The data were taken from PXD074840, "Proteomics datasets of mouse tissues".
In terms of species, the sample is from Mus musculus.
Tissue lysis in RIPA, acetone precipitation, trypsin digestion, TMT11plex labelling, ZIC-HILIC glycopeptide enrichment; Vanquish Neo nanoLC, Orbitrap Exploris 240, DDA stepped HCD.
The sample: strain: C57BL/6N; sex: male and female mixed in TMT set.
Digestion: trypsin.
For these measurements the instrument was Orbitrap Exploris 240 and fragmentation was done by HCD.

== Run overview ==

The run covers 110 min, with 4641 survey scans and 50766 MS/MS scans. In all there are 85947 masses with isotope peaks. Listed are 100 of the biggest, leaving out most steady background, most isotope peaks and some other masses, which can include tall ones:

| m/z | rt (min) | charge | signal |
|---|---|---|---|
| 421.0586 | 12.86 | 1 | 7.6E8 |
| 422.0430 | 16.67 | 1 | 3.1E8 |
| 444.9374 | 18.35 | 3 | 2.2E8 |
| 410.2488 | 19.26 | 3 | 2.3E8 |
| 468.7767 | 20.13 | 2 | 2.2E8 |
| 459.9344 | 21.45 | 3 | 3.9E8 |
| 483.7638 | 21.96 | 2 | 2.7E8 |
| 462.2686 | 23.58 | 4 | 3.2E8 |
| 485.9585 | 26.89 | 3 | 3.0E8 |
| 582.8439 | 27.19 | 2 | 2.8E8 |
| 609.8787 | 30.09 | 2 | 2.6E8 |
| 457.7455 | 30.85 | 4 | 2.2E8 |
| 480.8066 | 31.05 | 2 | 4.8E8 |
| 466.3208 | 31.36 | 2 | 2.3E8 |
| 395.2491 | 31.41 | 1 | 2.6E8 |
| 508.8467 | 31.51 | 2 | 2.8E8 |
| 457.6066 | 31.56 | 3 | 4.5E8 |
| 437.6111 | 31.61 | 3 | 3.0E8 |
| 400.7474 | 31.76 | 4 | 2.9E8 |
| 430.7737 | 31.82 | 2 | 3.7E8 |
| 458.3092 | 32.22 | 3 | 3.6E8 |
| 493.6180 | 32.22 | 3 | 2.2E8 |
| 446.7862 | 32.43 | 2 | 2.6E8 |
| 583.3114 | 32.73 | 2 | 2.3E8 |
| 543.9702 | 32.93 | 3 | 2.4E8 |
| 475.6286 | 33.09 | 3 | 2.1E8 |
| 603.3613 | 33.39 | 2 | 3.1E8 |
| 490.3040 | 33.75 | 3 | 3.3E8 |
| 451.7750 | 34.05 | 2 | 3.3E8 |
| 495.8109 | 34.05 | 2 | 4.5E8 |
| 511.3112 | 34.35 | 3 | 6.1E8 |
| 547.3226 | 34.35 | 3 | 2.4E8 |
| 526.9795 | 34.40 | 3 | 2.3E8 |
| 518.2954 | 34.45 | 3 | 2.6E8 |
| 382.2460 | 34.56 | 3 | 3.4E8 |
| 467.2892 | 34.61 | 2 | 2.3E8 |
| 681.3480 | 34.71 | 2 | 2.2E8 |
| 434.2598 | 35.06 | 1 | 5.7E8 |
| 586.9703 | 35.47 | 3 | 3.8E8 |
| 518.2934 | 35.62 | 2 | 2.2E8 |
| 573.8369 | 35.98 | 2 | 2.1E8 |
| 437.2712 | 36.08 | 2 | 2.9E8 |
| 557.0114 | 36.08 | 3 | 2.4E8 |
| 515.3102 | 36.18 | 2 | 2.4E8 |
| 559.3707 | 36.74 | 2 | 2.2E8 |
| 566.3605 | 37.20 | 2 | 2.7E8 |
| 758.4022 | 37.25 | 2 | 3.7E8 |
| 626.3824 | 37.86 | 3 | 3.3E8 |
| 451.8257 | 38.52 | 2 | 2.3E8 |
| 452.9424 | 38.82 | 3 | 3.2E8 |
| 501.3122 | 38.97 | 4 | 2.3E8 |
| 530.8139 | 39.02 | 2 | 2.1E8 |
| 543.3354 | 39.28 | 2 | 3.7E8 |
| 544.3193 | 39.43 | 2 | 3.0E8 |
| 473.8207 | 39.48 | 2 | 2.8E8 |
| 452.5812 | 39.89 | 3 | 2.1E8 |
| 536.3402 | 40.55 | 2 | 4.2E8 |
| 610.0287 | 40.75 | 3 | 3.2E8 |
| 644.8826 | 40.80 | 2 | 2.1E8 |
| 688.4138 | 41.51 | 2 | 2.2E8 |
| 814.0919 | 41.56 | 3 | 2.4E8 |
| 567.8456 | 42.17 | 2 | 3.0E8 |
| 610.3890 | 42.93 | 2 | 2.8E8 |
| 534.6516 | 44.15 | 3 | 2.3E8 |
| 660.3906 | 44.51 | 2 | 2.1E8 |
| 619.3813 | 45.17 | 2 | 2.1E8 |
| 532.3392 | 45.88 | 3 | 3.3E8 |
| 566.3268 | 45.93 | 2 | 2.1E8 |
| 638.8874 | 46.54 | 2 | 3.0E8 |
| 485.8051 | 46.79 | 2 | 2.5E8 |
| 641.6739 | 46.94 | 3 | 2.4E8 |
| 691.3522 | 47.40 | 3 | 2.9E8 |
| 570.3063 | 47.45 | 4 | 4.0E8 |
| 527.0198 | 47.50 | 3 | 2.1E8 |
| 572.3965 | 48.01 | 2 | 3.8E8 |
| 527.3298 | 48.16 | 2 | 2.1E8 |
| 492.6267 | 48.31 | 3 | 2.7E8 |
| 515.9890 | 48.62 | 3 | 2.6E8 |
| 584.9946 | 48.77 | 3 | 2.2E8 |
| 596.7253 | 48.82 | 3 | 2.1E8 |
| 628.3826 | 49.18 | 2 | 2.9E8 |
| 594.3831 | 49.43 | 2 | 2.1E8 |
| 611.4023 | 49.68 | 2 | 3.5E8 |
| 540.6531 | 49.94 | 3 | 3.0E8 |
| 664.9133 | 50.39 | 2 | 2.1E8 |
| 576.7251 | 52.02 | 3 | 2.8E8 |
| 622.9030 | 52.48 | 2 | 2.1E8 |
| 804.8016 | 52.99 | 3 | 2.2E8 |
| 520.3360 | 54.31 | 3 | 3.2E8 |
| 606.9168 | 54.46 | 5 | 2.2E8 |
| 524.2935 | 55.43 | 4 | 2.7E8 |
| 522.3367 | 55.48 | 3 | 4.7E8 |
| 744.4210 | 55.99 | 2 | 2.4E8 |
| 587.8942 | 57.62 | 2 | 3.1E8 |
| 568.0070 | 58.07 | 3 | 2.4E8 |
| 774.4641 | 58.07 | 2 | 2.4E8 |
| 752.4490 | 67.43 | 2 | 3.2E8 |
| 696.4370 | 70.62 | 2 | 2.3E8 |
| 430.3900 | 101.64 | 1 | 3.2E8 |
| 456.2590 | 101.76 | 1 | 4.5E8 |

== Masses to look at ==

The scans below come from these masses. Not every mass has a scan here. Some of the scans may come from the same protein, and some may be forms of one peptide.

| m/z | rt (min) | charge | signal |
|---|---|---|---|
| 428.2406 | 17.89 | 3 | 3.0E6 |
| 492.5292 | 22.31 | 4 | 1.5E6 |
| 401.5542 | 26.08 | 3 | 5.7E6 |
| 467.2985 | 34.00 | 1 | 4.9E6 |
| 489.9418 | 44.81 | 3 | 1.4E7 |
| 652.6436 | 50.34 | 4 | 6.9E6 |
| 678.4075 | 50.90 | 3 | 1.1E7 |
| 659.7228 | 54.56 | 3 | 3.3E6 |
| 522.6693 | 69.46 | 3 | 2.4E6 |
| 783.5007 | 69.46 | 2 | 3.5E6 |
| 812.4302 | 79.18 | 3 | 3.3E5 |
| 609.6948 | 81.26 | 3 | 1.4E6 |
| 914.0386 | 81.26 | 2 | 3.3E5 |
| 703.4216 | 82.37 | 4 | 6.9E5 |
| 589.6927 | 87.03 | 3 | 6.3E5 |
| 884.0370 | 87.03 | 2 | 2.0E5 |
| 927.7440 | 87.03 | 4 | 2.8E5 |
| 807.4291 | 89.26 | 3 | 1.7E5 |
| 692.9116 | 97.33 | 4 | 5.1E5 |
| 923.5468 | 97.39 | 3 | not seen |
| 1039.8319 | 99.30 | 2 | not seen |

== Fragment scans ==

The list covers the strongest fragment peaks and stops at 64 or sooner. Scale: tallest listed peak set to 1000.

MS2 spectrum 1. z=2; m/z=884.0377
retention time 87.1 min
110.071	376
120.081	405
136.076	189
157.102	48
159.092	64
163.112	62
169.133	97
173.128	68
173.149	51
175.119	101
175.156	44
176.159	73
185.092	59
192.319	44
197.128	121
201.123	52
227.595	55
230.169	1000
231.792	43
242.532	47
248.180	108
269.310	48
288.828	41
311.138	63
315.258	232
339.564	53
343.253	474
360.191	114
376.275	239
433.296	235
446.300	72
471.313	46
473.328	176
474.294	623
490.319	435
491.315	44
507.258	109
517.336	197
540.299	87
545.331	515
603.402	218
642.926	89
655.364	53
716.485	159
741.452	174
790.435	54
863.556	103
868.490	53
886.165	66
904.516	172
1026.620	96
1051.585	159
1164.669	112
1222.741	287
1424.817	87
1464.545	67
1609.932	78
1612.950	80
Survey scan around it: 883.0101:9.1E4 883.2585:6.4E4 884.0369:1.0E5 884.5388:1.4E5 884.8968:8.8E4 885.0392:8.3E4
Potential peptides:
#1 [+229.1629]-IMAPVYFILGGK[+229.1629]: 0.99
From: Acid ceramidase (Asah1, Q9WV54)
Assignments:
376.275  y1
433.296  y2
490.319  y3
603.402  y4
716.485  y5
863.556  y6
1026.620  y7
1222.741  y9
1424.817  y11
343.253  b1
474.294  b2
545.331  b3
741.452  b5
904.516  b6
1051.585  b7
1164.669  b8
315.258  a1
446.300  a2
517.336  a3
169.133  int(PV-28)
197.128  int(PV)
311.138  int(YF)
360.191  int(PVY)
507.258  int(PVYF)
120.081  imm(F)
136.076  imm(Y)
230.169  intact tag

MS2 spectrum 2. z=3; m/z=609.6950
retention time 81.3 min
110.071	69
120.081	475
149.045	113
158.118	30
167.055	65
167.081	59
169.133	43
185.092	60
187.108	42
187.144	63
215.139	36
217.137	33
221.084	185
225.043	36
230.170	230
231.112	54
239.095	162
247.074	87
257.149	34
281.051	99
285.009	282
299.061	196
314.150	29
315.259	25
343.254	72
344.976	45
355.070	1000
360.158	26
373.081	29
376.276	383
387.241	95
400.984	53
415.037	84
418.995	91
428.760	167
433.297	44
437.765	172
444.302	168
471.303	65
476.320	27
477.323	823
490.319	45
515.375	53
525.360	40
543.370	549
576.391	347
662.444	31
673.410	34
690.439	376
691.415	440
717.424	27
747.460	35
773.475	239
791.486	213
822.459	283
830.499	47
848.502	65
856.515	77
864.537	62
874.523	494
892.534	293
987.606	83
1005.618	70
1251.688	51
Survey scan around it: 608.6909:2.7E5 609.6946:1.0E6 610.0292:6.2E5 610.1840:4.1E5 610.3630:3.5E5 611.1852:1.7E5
Potential peptides:
#1 [+229.1629]-LTVFTTLMDVTK[+229.1629]: 0.99
From: Acid ceramidase (Asah1, Q9WV54)
Assignments:
376.276  y1
477.323  y2
576.391  y3
691.415  y4
822.459  y5
343.254  b1
444.302  b2
543.370  b3
690.439  b4
791.486  b5
892.534  b6
1005.618  b7
1251.688  b9
673.410  y4-18
525.360  b3-18
773.475  b5-18
874.523  b6-18
987.606  b7-18
315.259  a1
515.375  a3
662.444  a4
864.537  a6
187.144  int(TL-28)
215.139  int(TL)
247.074  int(MD)
360.158  int(LMD)
120.081  imm(F)
230.170  intact tag

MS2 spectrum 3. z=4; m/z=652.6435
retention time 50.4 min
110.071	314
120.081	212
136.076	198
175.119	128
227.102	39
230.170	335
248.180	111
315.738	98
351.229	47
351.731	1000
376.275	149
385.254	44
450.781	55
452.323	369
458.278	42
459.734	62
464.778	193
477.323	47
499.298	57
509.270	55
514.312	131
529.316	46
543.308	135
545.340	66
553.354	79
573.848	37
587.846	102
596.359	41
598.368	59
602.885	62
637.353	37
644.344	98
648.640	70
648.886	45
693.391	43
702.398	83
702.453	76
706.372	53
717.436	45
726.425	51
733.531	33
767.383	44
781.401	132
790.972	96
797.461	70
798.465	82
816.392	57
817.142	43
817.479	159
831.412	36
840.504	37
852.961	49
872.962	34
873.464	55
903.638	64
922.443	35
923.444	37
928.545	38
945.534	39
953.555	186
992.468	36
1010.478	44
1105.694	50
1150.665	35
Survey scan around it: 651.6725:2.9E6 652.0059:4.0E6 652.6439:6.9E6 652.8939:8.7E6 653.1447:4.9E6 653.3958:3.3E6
Potential peptides:
#1 [+229.1629]-K[+229.1629]DPEVFQTVSDGLK[+229.1629]K[+229.1629]: 0.99
From: EH domain-containing protein 3 (Ehd3, Q9QXY6)
Assignments:
376.275  y1
733.531  y2
903.638  y4
452.323  y4^2
1105.694  y6
553.354  y6^2
602.885  y7^2
717.436  y9^2
790.972  y10^2
840.504  y11^2
953.555  y13^2
702.453  b2
351.731  b2^2
928.545  b4
464.778  b4^2
514.312  b5^2
587.846  b6^2
702.398  b8^2
852.961  b11^2
693.391  b8-18^2
872.962  b12-17^2
227.102  int(PE)
120.081  imm(F)
230.170  intact tag
873.464  b12-17^2+i
Probable co-eluting peptide: [+229.1629]-GQQYTDSFAQVNPLR, charge 3, m/z 651.67; its peaks: y1 175.119, y3 385.254, y4 499.298, b3 543.308, y5 598.368, b4 706.372, y6 726.425, y7 797.461, b6 922.443

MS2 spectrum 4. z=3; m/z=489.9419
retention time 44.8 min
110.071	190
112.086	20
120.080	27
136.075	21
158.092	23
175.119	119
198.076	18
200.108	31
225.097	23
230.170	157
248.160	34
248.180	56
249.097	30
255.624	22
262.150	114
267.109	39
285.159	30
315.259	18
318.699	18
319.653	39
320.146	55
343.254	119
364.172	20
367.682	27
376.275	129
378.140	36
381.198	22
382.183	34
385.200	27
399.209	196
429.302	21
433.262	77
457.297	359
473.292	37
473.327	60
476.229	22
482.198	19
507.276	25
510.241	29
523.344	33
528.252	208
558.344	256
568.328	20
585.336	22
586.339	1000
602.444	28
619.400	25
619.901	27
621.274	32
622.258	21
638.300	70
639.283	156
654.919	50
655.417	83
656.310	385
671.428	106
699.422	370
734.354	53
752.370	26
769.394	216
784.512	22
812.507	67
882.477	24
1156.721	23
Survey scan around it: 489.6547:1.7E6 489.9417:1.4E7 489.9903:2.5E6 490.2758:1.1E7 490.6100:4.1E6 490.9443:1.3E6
Potential peptides:
#1 [+229.1629]-LNELLQEHSR: 0.99
From: Solute carrier family 12 member 1 (Slc12a1, P55014)
Assignments:
175.119  y1
262.150  y2
399.209  y3
200.108  y3^2
528.252  y4
656.310  y5
769.394  y6
385.200  y6^2
882.477  y7
343.254  b1
457.297  b2
586.339  b3
699.422  b4
812.507  b5
158.092  y1-17
381.198  y3-18
382.183  y3-17
510.241  y4-18
255.624  y4-18^2
638.300  y5-18
639.283  y5-17
319.653  y5-18^2
320.146  y5-17^2
752.370  y6-17
568.328  b3-18
315.259  a1
429.302  a2
558.344  a3
671.428  a4
784.512  a5
225.097  int(HS)
249.097  int(EH-18)
267.109  int(EH)
482.198  int(QEHS)
110.071  imm(H)
112.086  imm(R-17)
230.170  intact tag

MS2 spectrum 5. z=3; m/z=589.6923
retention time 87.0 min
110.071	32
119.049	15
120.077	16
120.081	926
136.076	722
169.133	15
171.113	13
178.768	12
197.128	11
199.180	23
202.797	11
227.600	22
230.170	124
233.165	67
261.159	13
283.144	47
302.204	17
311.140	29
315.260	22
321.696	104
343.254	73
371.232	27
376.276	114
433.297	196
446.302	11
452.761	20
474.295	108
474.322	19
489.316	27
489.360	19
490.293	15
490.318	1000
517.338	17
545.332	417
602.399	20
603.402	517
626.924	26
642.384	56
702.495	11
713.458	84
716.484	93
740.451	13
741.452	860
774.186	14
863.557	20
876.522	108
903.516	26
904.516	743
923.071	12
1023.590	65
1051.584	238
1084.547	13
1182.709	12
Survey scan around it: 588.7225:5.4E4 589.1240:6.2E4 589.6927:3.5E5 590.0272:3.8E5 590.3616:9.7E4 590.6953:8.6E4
The same neutral mass as scan 1, in a different charge state and at about the same time. Shared peaks include that scan's b6, b7, y1, y2, y3, y4, y5 and y6.
Potential peptides:
#1 [+229.1629]-IMAPVYFILGGK[+229.1629]: 0.99
From: Acid ceramidase (Asah1, Q9WV54)
Assignments:
376.276  y1
433.297  y2
490.318  y3
603.402  y4
302.204  y4^2
716.484  y5
863.557  y6
343.254  b1
474.295  b2
545.332  b3
642.384  b4
741.452  b5
904.516  b6
1051.584  b7
315.260  a1
446.302  a2
517.338  a3
713.458  a5
876.522  a6
1023.590  a7
169.133  int(PV-28)
171.113  int(LG)
197.128  int(PV)
233.165  int(FI-28)
261.159  int(FI)
283.144  int(YF-28)
311.140  int(YF)
120.081  imm(F)
136.076  imm(Y)
230.170  intact tag

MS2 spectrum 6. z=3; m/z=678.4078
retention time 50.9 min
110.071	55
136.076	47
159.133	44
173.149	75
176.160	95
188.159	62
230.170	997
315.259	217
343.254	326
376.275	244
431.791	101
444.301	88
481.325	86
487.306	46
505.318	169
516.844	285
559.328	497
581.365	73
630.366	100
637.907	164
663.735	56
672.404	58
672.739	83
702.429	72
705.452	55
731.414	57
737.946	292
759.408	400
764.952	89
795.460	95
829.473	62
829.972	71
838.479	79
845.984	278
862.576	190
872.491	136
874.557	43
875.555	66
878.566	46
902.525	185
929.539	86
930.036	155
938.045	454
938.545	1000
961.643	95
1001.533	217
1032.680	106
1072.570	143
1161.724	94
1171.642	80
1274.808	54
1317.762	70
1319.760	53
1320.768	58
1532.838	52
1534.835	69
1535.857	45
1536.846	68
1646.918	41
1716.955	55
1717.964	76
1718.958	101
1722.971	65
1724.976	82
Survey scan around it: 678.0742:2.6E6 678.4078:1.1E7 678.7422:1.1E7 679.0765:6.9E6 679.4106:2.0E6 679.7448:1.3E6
Potential peptides:
#1 [+229.1629]-ITDAELEAVK[+229.1629]EK[+229.1629]: 0.99
From: Solute carrier family 12 member 1 (Slc12a1, P55014)
Assignments:
376.275  y1
505.318  y2
862.576  y3
431.791  y3^2
961.643  y4
481.325  y4^2
1032.680  y5
516.844  y5^2
1161.724  y6
581.365  y6^2
1274.808  y7
637.907  y7^2
702.429  y8^2
737.946  y9^2
795.460  y10^2
845.984  y11^2
343.254  b1
444.301  b2
559.328  b3
630.366  b4
759.408  b5
872.491  b6
1001.533  b7
1072.570  b8
1171.642  b9
764.952  b10^2
829.473  b11^2
487.306  y2-18
315.259  a1
731.414  a5
672.404  precursor-18^3
230.170  intact tag
672.739  precursor-18^3+i
829.972  b11^2+i

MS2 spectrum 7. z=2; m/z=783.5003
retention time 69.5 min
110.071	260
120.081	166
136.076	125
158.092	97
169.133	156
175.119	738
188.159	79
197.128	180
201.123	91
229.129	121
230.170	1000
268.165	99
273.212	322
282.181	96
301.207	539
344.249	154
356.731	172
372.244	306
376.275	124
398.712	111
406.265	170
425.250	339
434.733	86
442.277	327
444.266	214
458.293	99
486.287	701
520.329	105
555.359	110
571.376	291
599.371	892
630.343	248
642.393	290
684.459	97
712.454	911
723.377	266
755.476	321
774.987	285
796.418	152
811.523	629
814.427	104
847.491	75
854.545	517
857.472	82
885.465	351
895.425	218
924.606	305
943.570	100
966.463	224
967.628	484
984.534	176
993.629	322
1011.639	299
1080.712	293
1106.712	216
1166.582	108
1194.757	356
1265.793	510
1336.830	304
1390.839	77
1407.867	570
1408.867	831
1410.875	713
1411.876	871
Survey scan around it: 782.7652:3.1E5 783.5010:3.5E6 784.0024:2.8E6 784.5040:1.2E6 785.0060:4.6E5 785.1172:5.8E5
Potential peptides:
#1 [+229.1629]-AANLIVLSLPVAR: 0.99
From: Solute carrier family 12 member 1 (Slc12a1, P55014)
Assignments:
175.119  y1
442.277  y4
555.359  y5
642.393  y6
755.476  y7
854.545  y8
967.628  y9
1080.712  y10
1194.757  y11
1265.793  y12
301.207  b1
372.244  b2
486.287  b3
599.371  b4
712.454  b5
811.523  b6
924.606  b7
1011.639  b8
158.092  y1-17
229.129  y2-17
425.250  y4-17
993.629  b8-18
1106.712  b9-18
273.212  a1
344.249  a2
458.293  a3
571.376  a4
684.459  a5
774.987  precursor-17^2
169.133  int(PV-28)
197.128  int(PV)
201.123  int(LS)
268.165  int(PVA)
230.170  intact tag

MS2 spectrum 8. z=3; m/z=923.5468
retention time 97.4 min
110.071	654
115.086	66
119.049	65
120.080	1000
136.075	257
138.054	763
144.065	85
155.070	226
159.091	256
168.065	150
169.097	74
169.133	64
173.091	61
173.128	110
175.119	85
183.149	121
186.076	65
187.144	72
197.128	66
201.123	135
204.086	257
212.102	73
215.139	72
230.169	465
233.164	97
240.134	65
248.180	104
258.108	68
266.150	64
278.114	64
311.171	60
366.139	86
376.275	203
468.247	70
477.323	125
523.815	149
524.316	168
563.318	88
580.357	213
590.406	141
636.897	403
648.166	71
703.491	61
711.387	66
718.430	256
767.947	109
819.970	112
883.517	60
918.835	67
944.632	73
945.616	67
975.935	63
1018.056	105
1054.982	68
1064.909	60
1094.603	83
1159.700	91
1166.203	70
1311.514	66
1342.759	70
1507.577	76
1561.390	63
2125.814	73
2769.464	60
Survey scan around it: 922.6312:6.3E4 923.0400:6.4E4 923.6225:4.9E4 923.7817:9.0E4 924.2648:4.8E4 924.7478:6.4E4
Potential peptides:
#1 [+229.1629]-K[+229.1629]GSISDLLYMAWLEILTK[+229.1629]: 0.99
From: Solute carrier family 12 member 1 (Slc12a1, P55014)
Assignments:
376.275  y1
477.323  y2
590.406  y3
703.491  y4
945.616  y6
523.815  b6^2
1159.700  b7
580.357  b7^2
636.897  b8^2
718.430  b9^2
136.075  imm(Y)
159.091  imm(W)
230.169  intact tag
524.316  b6^2+i

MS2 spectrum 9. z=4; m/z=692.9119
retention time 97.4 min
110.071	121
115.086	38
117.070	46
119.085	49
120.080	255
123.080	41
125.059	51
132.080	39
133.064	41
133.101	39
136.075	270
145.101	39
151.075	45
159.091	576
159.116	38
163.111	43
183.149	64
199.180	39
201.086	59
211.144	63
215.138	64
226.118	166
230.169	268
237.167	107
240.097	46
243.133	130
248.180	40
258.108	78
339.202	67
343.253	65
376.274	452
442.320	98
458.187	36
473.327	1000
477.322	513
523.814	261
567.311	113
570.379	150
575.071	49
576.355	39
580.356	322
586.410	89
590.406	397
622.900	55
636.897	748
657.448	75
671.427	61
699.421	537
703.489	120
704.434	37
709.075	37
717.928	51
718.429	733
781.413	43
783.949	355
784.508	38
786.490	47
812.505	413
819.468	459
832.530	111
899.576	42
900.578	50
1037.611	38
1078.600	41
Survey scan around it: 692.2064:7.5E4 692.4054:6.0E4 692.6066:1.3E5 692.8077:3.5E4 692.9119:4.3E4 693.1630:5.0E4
Same neutral mass as scan 8, in a different charge state and at about the same time. Shared peaks include scan 8's b6^2, b7^2, b8^2, b9^2, y1, y2, y3 and y4.
Potential peptides:
#1 [+229.1629]-K[+229.1629]GSISDLLYMAWLEILTK[+229.1629]: 0.99
From: Solute carrier family 12 member 1 (Slc12a1, P55014)
Assignments:
376.274  y1
477.322  y2
590.406  y3
703.489  y4
832.530  y5
523.814  b6^2
580.356  b7^2
636.897  b8^2
718.429  b9^2
783.949  b10^2
819.468  b11^2
215.138  int(LT)
243.133  int(LE)
136.075  imm(Y)
159.091  imm(W)
230.169  intact tag

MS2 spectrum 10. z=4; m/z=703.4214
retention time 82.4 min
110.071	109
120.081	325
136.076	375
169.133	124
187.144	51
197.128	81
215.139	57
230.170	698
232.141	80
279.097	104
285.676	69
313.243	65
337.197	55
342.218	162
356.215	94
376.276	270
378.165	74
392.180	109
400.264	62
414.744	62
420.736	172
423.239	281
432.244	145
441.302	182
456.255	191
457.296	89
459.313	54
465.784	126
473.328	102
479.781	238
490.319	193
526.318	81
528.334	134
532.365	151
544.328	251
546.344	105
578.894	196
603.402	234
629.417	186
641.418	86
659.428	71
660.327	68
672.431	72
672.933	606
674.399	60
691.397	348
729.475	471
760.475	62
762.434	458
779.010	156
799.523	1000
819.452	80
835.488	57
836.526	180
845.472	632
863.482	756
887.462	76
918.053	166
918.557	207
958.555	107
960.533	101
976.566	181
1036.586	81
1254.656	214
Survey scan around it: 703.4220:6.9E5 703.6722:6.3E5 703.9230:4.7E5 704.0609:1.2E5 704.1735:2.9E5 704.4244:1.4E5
Potential peptides:
#1 [+229.1629]-NLSFATIYDVLSTK[+229.1629]PVLNK[+229.1629]: 0.99
From: Acid ceramidase (Asah1, Q9WV54)
Assignments:
376.276  y1
490.319  y2
603.402  y3
799.523  y5
400.264  y5^2
578.894  y6^2
629.417  y7^2
672.933  y8^2
729.475  y9^2
779.010  y10^2
836.526  y11^2
918.053  y12^2
457.296  b2
544.328  b3
691.397  b4
762.434  b5
863.482  b6
976.566  b7
1254.656  b9
526.318  b3-18
845.472  b6-18
958.555  b7-18
835.488  a6
169.133  int(PV-28)
187.144  int(TI-28)
197.128  int(PV)
215.139  int(TI)
279.097  int(YD)
378.165  int(YDV)
392.180  int(IYD)
441.302  int(TK[+229.1629]-18)
459.313  int(TK[+229.1629])
528.334  int(STK[+229.1629]-18)
546.344  int(STK[+229.1629])
659.428  int(LSTK[+229.1629])
120.081  imm(F)
136.076  imm(Y)
230.170  intact tag
918.557  y12^2+i

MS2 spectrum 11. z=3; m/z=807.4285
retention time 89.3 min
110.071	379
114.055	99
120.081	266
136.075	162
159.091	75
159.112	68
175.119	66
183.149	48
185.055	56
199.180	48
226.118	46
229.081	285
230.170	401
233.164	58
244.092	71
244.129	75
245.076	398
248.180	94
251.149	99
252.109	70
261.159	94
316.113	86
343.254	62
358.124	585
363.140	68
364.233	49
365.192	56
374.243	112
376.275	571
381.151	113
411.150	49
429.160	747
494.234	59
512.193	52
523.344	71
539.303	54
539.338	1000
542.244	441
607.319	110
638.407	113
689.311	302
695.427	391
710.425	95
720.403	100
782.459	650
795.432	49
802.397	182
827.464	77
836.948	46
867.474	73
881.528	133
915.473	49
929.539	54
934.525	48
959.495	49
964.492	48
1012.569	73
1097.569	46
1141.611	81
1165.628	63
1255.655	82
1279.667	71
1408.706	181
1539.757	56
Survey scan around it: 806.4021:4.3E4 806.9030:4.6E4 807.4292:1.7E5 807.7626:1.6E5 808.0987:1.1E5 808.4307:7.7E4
Potential peptides:
#1 [+42.0106]-ADEALFLLLHNEMVSGVYK[+229.1629]: 0.99
From: Trafficking protein particle complex subunit 6B (Trappc6b, Q9D289)
Assignments:
376.275  y1
539.338  y2
638.407  y3
695.427  y4
782.459  y5
881.528  y6
1012.569  y7
1141.611  y8
1255.655  y9
114.055  b1
229.081  b2
358.124  b3
429.160  b4
542.244  b5
689.311  b6
802.397  b7
915.473  b8
1165.628  b10
1279.667  b11
1408.706  b12
1539.757  b13
411.150  b4-18
226.118  int(VSG-18)
233.164  int(LF-28)
244.092  int(NE)
244.129  int(VSG)
245.076  int(DE)
251.149  int(LH)
252.109  int(HN)
261.159  int(LF)
316.113  int(DEA)
363.140  int(HNE-18)
364.233  int(LLH)
365.192  int(LHN)
374.243  int(LFL)
381.151  int(HNE)
494.234  int(LHNE)
512.193  int(HNEM)
110.071  imm(H)
120.081  imm(F)
136.075  imm(Y)
230.170  intact tag

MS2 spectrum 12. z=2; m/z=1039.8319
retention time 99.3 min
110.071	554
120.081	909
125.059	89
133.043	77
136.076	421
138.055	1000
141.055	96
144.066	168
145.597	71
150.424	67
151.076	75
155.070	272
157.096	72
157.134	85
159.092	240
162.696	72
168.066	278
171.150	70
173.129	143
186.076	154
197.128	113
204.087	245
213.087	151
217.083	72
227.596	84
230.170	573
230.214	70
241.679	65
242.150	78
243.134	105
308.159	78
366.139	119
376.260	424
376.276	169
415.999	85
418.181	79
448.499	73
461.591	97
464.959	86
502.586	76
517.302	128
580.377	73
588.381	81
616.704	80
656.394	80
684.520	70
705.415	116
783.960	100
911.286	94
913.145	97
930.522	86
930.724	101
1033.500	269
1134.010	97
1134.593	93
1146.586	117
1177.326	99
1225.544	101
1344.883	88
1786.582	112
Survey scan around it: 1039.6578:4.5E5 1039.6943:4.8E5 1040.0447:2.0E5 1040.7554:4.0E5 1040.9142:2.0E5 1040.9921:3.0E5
Potential peptides: unassigned

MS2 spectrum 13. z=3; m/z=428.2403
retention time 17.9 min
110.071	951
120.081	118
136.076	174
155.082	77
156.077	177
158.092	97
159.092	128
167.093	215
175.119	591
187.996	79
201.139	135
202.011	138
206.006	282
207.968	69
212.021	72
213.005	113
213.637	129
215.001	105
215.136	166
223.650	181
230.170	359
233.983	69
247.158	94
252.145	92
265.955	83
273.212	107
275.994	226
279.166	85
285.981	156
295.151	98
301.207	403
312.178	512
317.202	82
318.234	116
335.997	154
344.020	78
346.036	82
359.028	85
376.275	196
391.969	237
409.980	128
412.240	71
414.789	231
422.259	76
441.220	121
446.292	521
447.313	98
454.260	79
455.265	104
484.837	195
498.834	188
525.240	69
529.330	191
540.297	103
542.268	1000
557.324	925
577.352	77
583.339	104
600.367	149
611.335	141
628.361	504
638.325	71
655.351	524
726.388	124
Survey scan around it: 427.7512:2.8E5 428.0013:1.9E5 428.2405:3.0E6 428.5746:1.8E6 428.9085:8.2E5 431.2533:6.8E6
Potential peptides:
#1 [+229.1629]-AQQAITEHR: 0.99
From: Small ribosomal subunit protein mS26 (Mrps26, Q80ZS3)
Assignments:
175.119  y1
312.178  y2
441.220  y3
542.268  y4
655.351  y5
726.388  y6
301.207  b1
557.324  b3
628.361  b4
158.092  y1-17
295.151  y2-17
525.240  y4-17
638.325  y5-17
412.240  b2-17
540.297  b3-17
611.335  b4-17
273.212  a1
529.330  a3
600.367  a4
110.071  imm(H)
230.170  intact tag

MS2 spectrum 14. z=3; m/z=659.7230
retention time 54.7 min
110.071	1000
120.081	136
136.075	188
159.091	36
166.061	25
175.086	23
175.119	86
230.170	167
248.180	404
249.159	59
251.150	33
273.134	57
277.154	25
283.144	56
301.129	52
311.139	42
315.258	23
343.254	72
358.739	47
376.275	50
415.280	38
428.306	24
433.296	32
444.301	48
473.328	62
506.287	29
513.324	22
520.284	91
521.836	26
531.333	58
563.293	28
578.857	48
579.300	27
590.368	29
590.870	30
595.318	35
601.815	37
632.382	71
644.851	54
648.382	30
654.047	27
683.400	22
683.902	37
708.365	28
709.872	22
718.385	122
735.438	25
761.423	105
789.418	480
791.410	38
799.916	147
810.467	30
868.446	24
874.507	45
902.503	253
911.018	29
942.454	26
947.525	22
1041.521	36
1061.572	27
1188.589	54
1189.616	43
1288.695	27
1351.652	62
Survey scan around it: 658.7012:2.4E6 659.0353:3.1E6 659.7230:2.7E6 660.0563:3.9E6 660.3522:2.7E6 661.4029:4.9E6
Potential peptides:
#1 [+229.1629]-K[+229.1629]ELVNNLAEIYGR: 0.90
From: EH domain-containing protein 3 (Ehd3, Q9QXY6)
Assignments:
175.119  y1
708.365  y6
358.739  b2^2
415.280  b3^2
521.836  b5^2
578.857  b6^2
735.438  b9^2
513.324  b5-17^2
654.047  precursor-17^3
136.075  imm(Y)
230.170  intact tag

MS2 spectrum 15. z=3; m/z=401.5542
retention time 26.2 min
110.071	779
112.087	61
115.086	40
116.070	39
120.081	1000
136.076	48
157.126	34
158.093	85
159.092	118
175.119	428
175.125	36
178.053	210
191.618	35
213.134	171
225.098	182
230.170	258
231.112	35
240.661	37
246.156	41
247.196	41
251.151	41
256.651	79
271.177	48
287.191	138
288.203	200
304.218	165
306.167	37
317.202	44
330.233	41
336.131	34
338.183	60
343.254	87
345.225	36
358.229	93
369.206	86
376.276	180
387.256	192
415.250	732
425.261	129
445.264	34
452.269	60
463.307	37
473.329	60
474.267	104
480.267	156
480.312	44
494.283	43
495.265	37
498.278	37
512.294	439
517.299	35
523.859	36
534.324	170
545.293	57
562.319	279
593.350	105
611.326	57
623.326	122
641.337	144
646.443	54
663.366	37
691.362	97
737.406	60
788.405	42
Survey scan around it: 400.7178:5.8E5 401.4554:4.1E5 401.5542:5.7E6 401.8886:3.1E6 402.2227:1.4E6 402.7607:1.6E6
Potential peptides:
#1 [+229.1629]-GQFESHLR: 0.99
From: Acid ceramidase (Asah1, Q9WV54)
Assignments:
175.119  y1
288.203  y2
425.261  y3
213.134  y3^2
512.294  y4
256.651  y4^2
641.337  y5
788.405  y6
287.191  b1
415.250  b2
562.319  b3
691.362  b4
158.093  y1-17
271.177  y2-17
494.283  y4-18
495.265  y4-17
623.326  y5-18
545.293  b3-17
387.256  a2
534.324  a3
663.366  a4
225.098  int(SH)
251.151  int(HL)
338.183  int(SHL)
110.071  imm(H)
112.087  imm(R-17)
120.081  imm(F)
230.170  intact tag

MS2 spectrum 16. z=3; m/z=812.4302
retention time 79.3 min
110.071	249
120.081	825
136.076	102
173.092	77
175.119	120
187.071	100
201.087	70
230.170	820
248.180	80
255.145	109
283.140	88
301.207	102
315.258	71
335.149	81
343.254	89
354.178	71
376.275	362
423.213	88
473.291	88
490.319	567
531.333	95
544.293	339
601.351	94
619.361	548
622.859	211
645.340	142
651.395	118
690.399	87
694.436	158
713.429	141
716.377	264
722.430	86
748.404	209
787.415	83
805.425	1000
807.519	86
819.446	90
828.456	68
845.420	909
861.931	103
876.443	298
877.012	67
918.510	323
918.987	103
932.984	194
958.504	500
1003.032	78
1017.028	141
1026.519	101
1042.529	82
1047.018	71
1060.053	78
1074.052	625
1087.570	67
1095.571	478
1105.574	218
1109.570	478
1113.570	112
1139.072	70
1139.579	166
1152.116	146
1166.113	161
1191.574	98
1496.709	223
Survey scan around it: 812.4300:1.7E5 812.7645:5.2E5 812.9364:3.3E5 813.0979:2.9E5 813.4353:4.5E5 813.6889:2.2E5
Potential peptides:
#1 [+229.1629]-LFEAEEQDLFRDIQSLPR: 0.99
From: EH domain-containing protein 3 (Ehd3, Q9QXY6)
Assignments:
175.119  y1
713.429  y6
828.456  y7
622.859  y10^2
1047.018  y17^2
343.254  b1
490.319  b2
619.361  b3
690.399  b4
819.446  b5
1191.574  b8
861.931  b12^2
255.145  y2-17
601.351  b3-18
1074.052  b16-17^2
315.258  a1
120.081  imm(F)
230.170  intact tag
Probable co-eluting peptide: [+229.1629]-AQDTAELFFEDVRLPANALLGEENK[+229.1629], charge 4, m/z 812.94; its peaks: y1 376.275, b3 544.293, b4 645.340, b5 716.377, y4 748.404, y5 805.425, b6 845.420, y6 918.510, b7 958.504, b8 1105.574, b11 1496.709

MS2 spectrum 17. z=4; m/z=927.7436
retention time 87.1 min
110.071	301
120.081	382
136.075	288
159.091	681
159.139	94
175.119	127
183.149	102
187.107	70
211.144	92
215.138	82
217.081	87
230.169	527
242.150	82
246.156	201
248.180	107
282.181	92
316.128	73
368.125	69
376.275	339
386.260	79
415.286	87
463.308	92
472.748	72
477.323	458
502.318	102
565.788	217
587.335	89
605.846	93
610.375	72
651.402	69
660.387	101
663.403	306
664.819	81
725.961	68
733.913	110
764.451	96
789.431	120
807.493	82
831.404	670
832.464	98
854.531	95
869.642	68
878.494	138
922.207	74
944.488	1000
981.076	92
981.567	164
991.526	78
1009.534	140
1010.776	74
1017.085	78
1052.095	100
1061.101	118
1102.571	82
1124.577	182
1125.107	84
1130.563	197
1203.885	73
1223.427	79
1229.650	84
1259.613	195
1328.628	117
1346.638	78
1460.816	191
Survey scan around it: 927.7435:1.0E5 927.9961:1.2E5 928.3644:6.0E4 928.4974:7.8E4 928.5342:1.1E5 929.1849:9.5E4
Potential peptides:
#1 [+229.1629]-NAATEDLWESLESASGK[+229.1629]PIAAVMNTWTK[+229.1629]: 0.99
From: Puromycin-sensitive aminopeptidase (Npepps, Q11011)
Assignments:
376.275  y1
477.323  y2
663.403  y3
764.451  y4
878.494  y5
1009.534  y6
1460.816  y11
981.567  y14^2
1017.085  y15^2
587.335  b4
831.404  b6
944.488  b7
1130.563  b8
1259.613  b9
1346.638  b10
1124.577  b17^2
1229.650  b19^2
991.526  y6-18
1052.095  y16-17^2
1328.628  b10-18
1102.571  a8
183.149  int(PI-28)
211.144  int(PI)
217.081  int(ES)
242.150  int(AAV)
282.181  int(PIA)
316.128  int(WE)
415.286  int(GK[+229.1629])
502.318  int(SGK[+229.1629])
159.091  imm(W)
230.169  intact tag

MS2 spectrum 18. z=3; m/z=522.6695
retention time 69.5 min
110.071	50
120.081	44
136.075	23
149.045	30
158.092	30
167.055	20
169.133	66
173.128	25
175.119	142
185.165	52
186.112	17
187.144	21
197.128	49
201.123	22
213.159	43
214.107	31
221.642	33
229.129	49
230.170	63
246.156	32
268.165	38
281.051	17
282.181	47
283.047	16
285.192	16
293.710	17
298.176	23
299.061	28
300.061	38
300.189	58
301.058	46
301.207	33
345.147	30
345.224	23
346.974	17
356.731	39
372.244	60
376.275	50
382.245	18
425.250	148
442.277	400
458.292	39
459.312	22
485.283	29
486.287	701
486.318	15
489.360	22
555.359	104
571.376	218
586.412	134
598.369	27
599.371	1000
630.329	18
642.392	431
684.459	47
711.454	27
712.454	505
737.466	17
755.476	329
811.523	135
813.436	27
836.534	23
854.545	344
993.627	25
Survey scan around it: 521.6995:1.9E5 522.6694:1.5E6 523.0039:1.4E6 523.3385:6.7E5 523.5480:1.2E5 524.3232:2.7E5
The same neutral mass as scan 7, at another charge and at about the same time. The peaks in common include that scan's b5, b6, y1, y4, y5, y6, y7 and y8.
Potential peptides:
#1 [+229.1629]-AANLIVLSLPVAR: 0.99
From: Solute carrier family 12 member 1 (Slc12a1, P55014)
Assignments:
175.119  y1
246.156  y2
345.224  y3
442.277  y4
221.642  y4^2
555.359  y5
642.392  y6
755.476  y7
854.545  y8
301.207  b1
372.244  b2
486.287  b3
599.371  b4
712.454  b5
811.523  b6
158.092  y1-17
229.129  y2-17
425.250  y4-17
737.466  y7-18
836.534  y8-18
993.627  b8-18
458.292  a3
571.376  a4
684.459  a5
169.133  int(PV-28)
173.128  int(LS-28)
185.165  int(IV-28)
197.128  int(PV)
201.123  int(LS)
213.159  int(IV)
268.165  int(PVA)
282.181  int(VLS-18)
298.176  int(SLP)
300.189  int(VLS)
230.170  intact tag

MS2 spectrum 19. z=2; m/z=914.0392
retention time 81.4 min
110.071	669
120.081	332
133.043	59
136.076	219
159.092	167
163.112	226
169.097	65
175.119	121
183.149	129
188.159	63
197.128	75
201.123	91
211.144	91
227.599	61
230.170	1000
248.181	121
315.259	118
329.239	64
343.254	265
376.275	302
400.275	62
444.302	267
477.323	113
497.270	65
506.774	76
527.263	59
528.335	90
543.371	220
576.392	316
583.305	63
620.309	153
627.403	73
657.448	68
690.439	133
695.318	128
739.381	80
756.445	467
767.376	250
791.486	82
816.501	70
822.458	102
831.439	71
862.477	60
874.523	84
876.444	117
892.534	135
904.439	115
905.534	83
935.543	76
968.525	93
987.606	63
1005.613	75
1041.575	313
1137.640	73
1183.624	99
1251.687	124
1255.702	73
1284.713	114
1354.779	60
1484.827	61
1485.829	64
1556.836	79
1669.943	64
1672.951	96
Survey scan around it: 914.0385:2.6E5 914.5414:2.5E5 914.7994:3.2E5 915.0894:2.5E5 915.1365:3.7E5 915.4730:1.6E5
The same neutral mass as scan 2, at another charge and at about the same time. Recurring here: that scan's b5, b6, b7, b9, y1, y2, y3 and y5.
Potential peptides:
#1 [+229.1629]-LTVFTTLMDVTK[+229.1629]: 0.99
From: Acid ceramidase (Asah1, Q9WV54)
Assignments:
376.275  y1
477.323  y2
576.392  y3
822.458  y5
935.543  y6
1137.640  y8
1284.713  y9
1484.827  y11
343.254  b1
444.302  b2
543.371  b3
690.439  b4
791.486  b5
892.534  b6
1005.613  b7
1251.687  b9
874.523  b6-18
987.606  b7-18
315.259  a1
905.534  precursor-17^2
120.081  imm(F)
230.170  intact tag
1485.829  y11+i

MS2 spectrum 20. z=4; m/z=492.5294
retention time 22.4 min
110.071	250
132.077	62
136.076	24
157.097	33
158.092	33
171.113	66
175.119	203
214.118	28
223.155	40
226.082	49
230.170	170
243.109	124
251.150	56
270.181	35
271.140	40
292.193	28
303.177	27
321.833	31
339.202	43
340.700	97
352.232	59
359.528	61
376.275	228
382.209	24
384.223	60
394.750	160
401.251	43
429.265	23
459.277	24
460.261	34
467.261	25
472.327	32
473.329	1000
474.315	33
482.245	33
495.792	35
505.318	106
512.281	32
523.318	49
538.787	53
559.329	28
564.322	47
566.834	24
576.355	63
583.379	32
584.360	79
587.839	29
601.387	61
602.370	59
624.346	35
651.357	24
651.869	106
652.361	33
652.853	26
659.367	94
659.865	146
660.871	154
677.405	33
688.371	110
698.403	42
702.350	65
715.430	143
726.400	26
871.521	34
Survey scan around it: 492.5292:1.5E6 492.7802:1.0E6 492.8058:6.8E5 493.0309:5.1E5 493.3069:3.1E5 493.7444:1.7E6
Potential peptides:
#1 LHESHK[+229.1629]DLTTAEK[+229.1629]: 0.99
From: Solute carrier family 12 member 1 (Slc12a1, P55014)
Assignments:
376.275  y1
505.318  y2
576.355  y3
677.405  y4
339.202  y4^2
251.150  b2
538.787  b7^2
359.528  b7^3
559.329  y3-17
223.155  a2
110.071  imm(H)
230.170  intact tag

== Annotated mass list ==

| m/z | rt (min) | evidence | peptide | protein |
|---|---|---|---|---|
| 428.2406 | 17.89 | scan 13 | [+229.1629]-AQQAITEHR | Mrps26 |
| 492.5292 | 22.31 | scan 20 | LHESHK[+229.1629]DLTTAEK[+229.1629] | Slc12a1 |
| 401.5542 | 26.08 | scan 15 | [+229.1629]-GQFESHLR | Asah1 |
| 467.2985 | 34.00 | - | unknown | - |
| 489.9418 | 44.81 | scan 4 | [+229.1629]-LNELLQEHSR | Slc12a1 |
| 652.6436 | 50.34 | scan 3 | [+229.1629]-K[+229.1629]DPEVFQTVSDGLK[+229.1629]K[+229.1629] | Ehd3 |
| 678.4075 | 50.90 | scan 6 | [+229.1629]-ITDAELEAVK[+229.1629]EK[+229.1629] | Slc12a1 |
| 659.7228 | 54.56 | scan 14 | [+229.1629]-K[+229.1629]ELVNNLAEIYGR | Ehd3 |
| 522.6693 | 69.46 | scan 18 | [+229.1629]-AANLIVLSLPVAR | Slc12a1 |
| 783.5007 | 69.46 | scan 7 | [+229.1629]-AANLIVLSLPVAR | Slc12a1 |
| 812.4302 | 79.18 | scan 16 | [+229.1629]-LFEAEEQDLFRDIQSLPR | Ehd3 |
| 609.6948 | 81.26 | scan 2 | [+229.1629]-LTVFTTLMDVTK[+229.1629] | Asah1 |
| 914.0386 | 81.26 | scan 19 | [+229.1629]-LTVFTTLMDVTK[+229.1629] | Asah1 |
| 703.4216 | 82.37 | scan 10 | [+229.1629]-NLSFATIYDVLSTK[+229.1629]PVLNK[+229.1629] | Asah1 |
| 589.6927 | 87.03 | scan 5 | [+229.1629]-IMAPVYFILGGK[+229.1629] | Asah1 |
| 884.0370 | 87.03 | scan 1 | [+229.1629]-IMAPVYFILGGK[+229.1629] | Asah1 |
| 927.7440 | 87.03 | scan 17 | [+229.1629]-NAATEDLWESLESASGK[+229.1629]PIAAVMNTWTK[+229.1629] | Npepps |
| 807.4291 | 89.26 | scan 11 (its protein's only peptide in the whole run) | [+42.0106]-ADEALFLLLHNEMVSGVYK[+229.1629] | Trappc6b (rests on one peptide) |
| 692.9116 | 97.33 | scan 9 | [+229.1629]-K[+229.1629]GSISDLLYMAWLEILTK[+229.1629] | Slc12a1 |
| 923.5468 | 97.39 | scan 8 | [+229.1629]-K[+229.1629]GSISDLLYMAWLEILTK[+229.1629] | Slc12a1 |
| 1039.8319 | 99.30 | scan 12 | unknown | - |

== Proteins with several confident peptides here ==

- Scans 1, 2, 5, 10, 15 and 19: 4 peptides of Acid ceramidase (Asah1, Q9WV54). These scans cover residues 274-285 and 347-385 of its 394 residues.
- Scans 3, 14 and 16: 3 peptides of EH domain-containing protein 3 (Ehd3, Q9QXY6). These scans cover residues 13-27, 270-287 and 329-341 of its 535 residues.
- Scans 4, 6, 7, 8, 9, 18 and 20: 5 peptides of Solute carrier family 12 member 1 (Slc12a1, P55014). These scans cover residues 996-1008, 1017-1028 and 1035-1075 of its 1095 residues.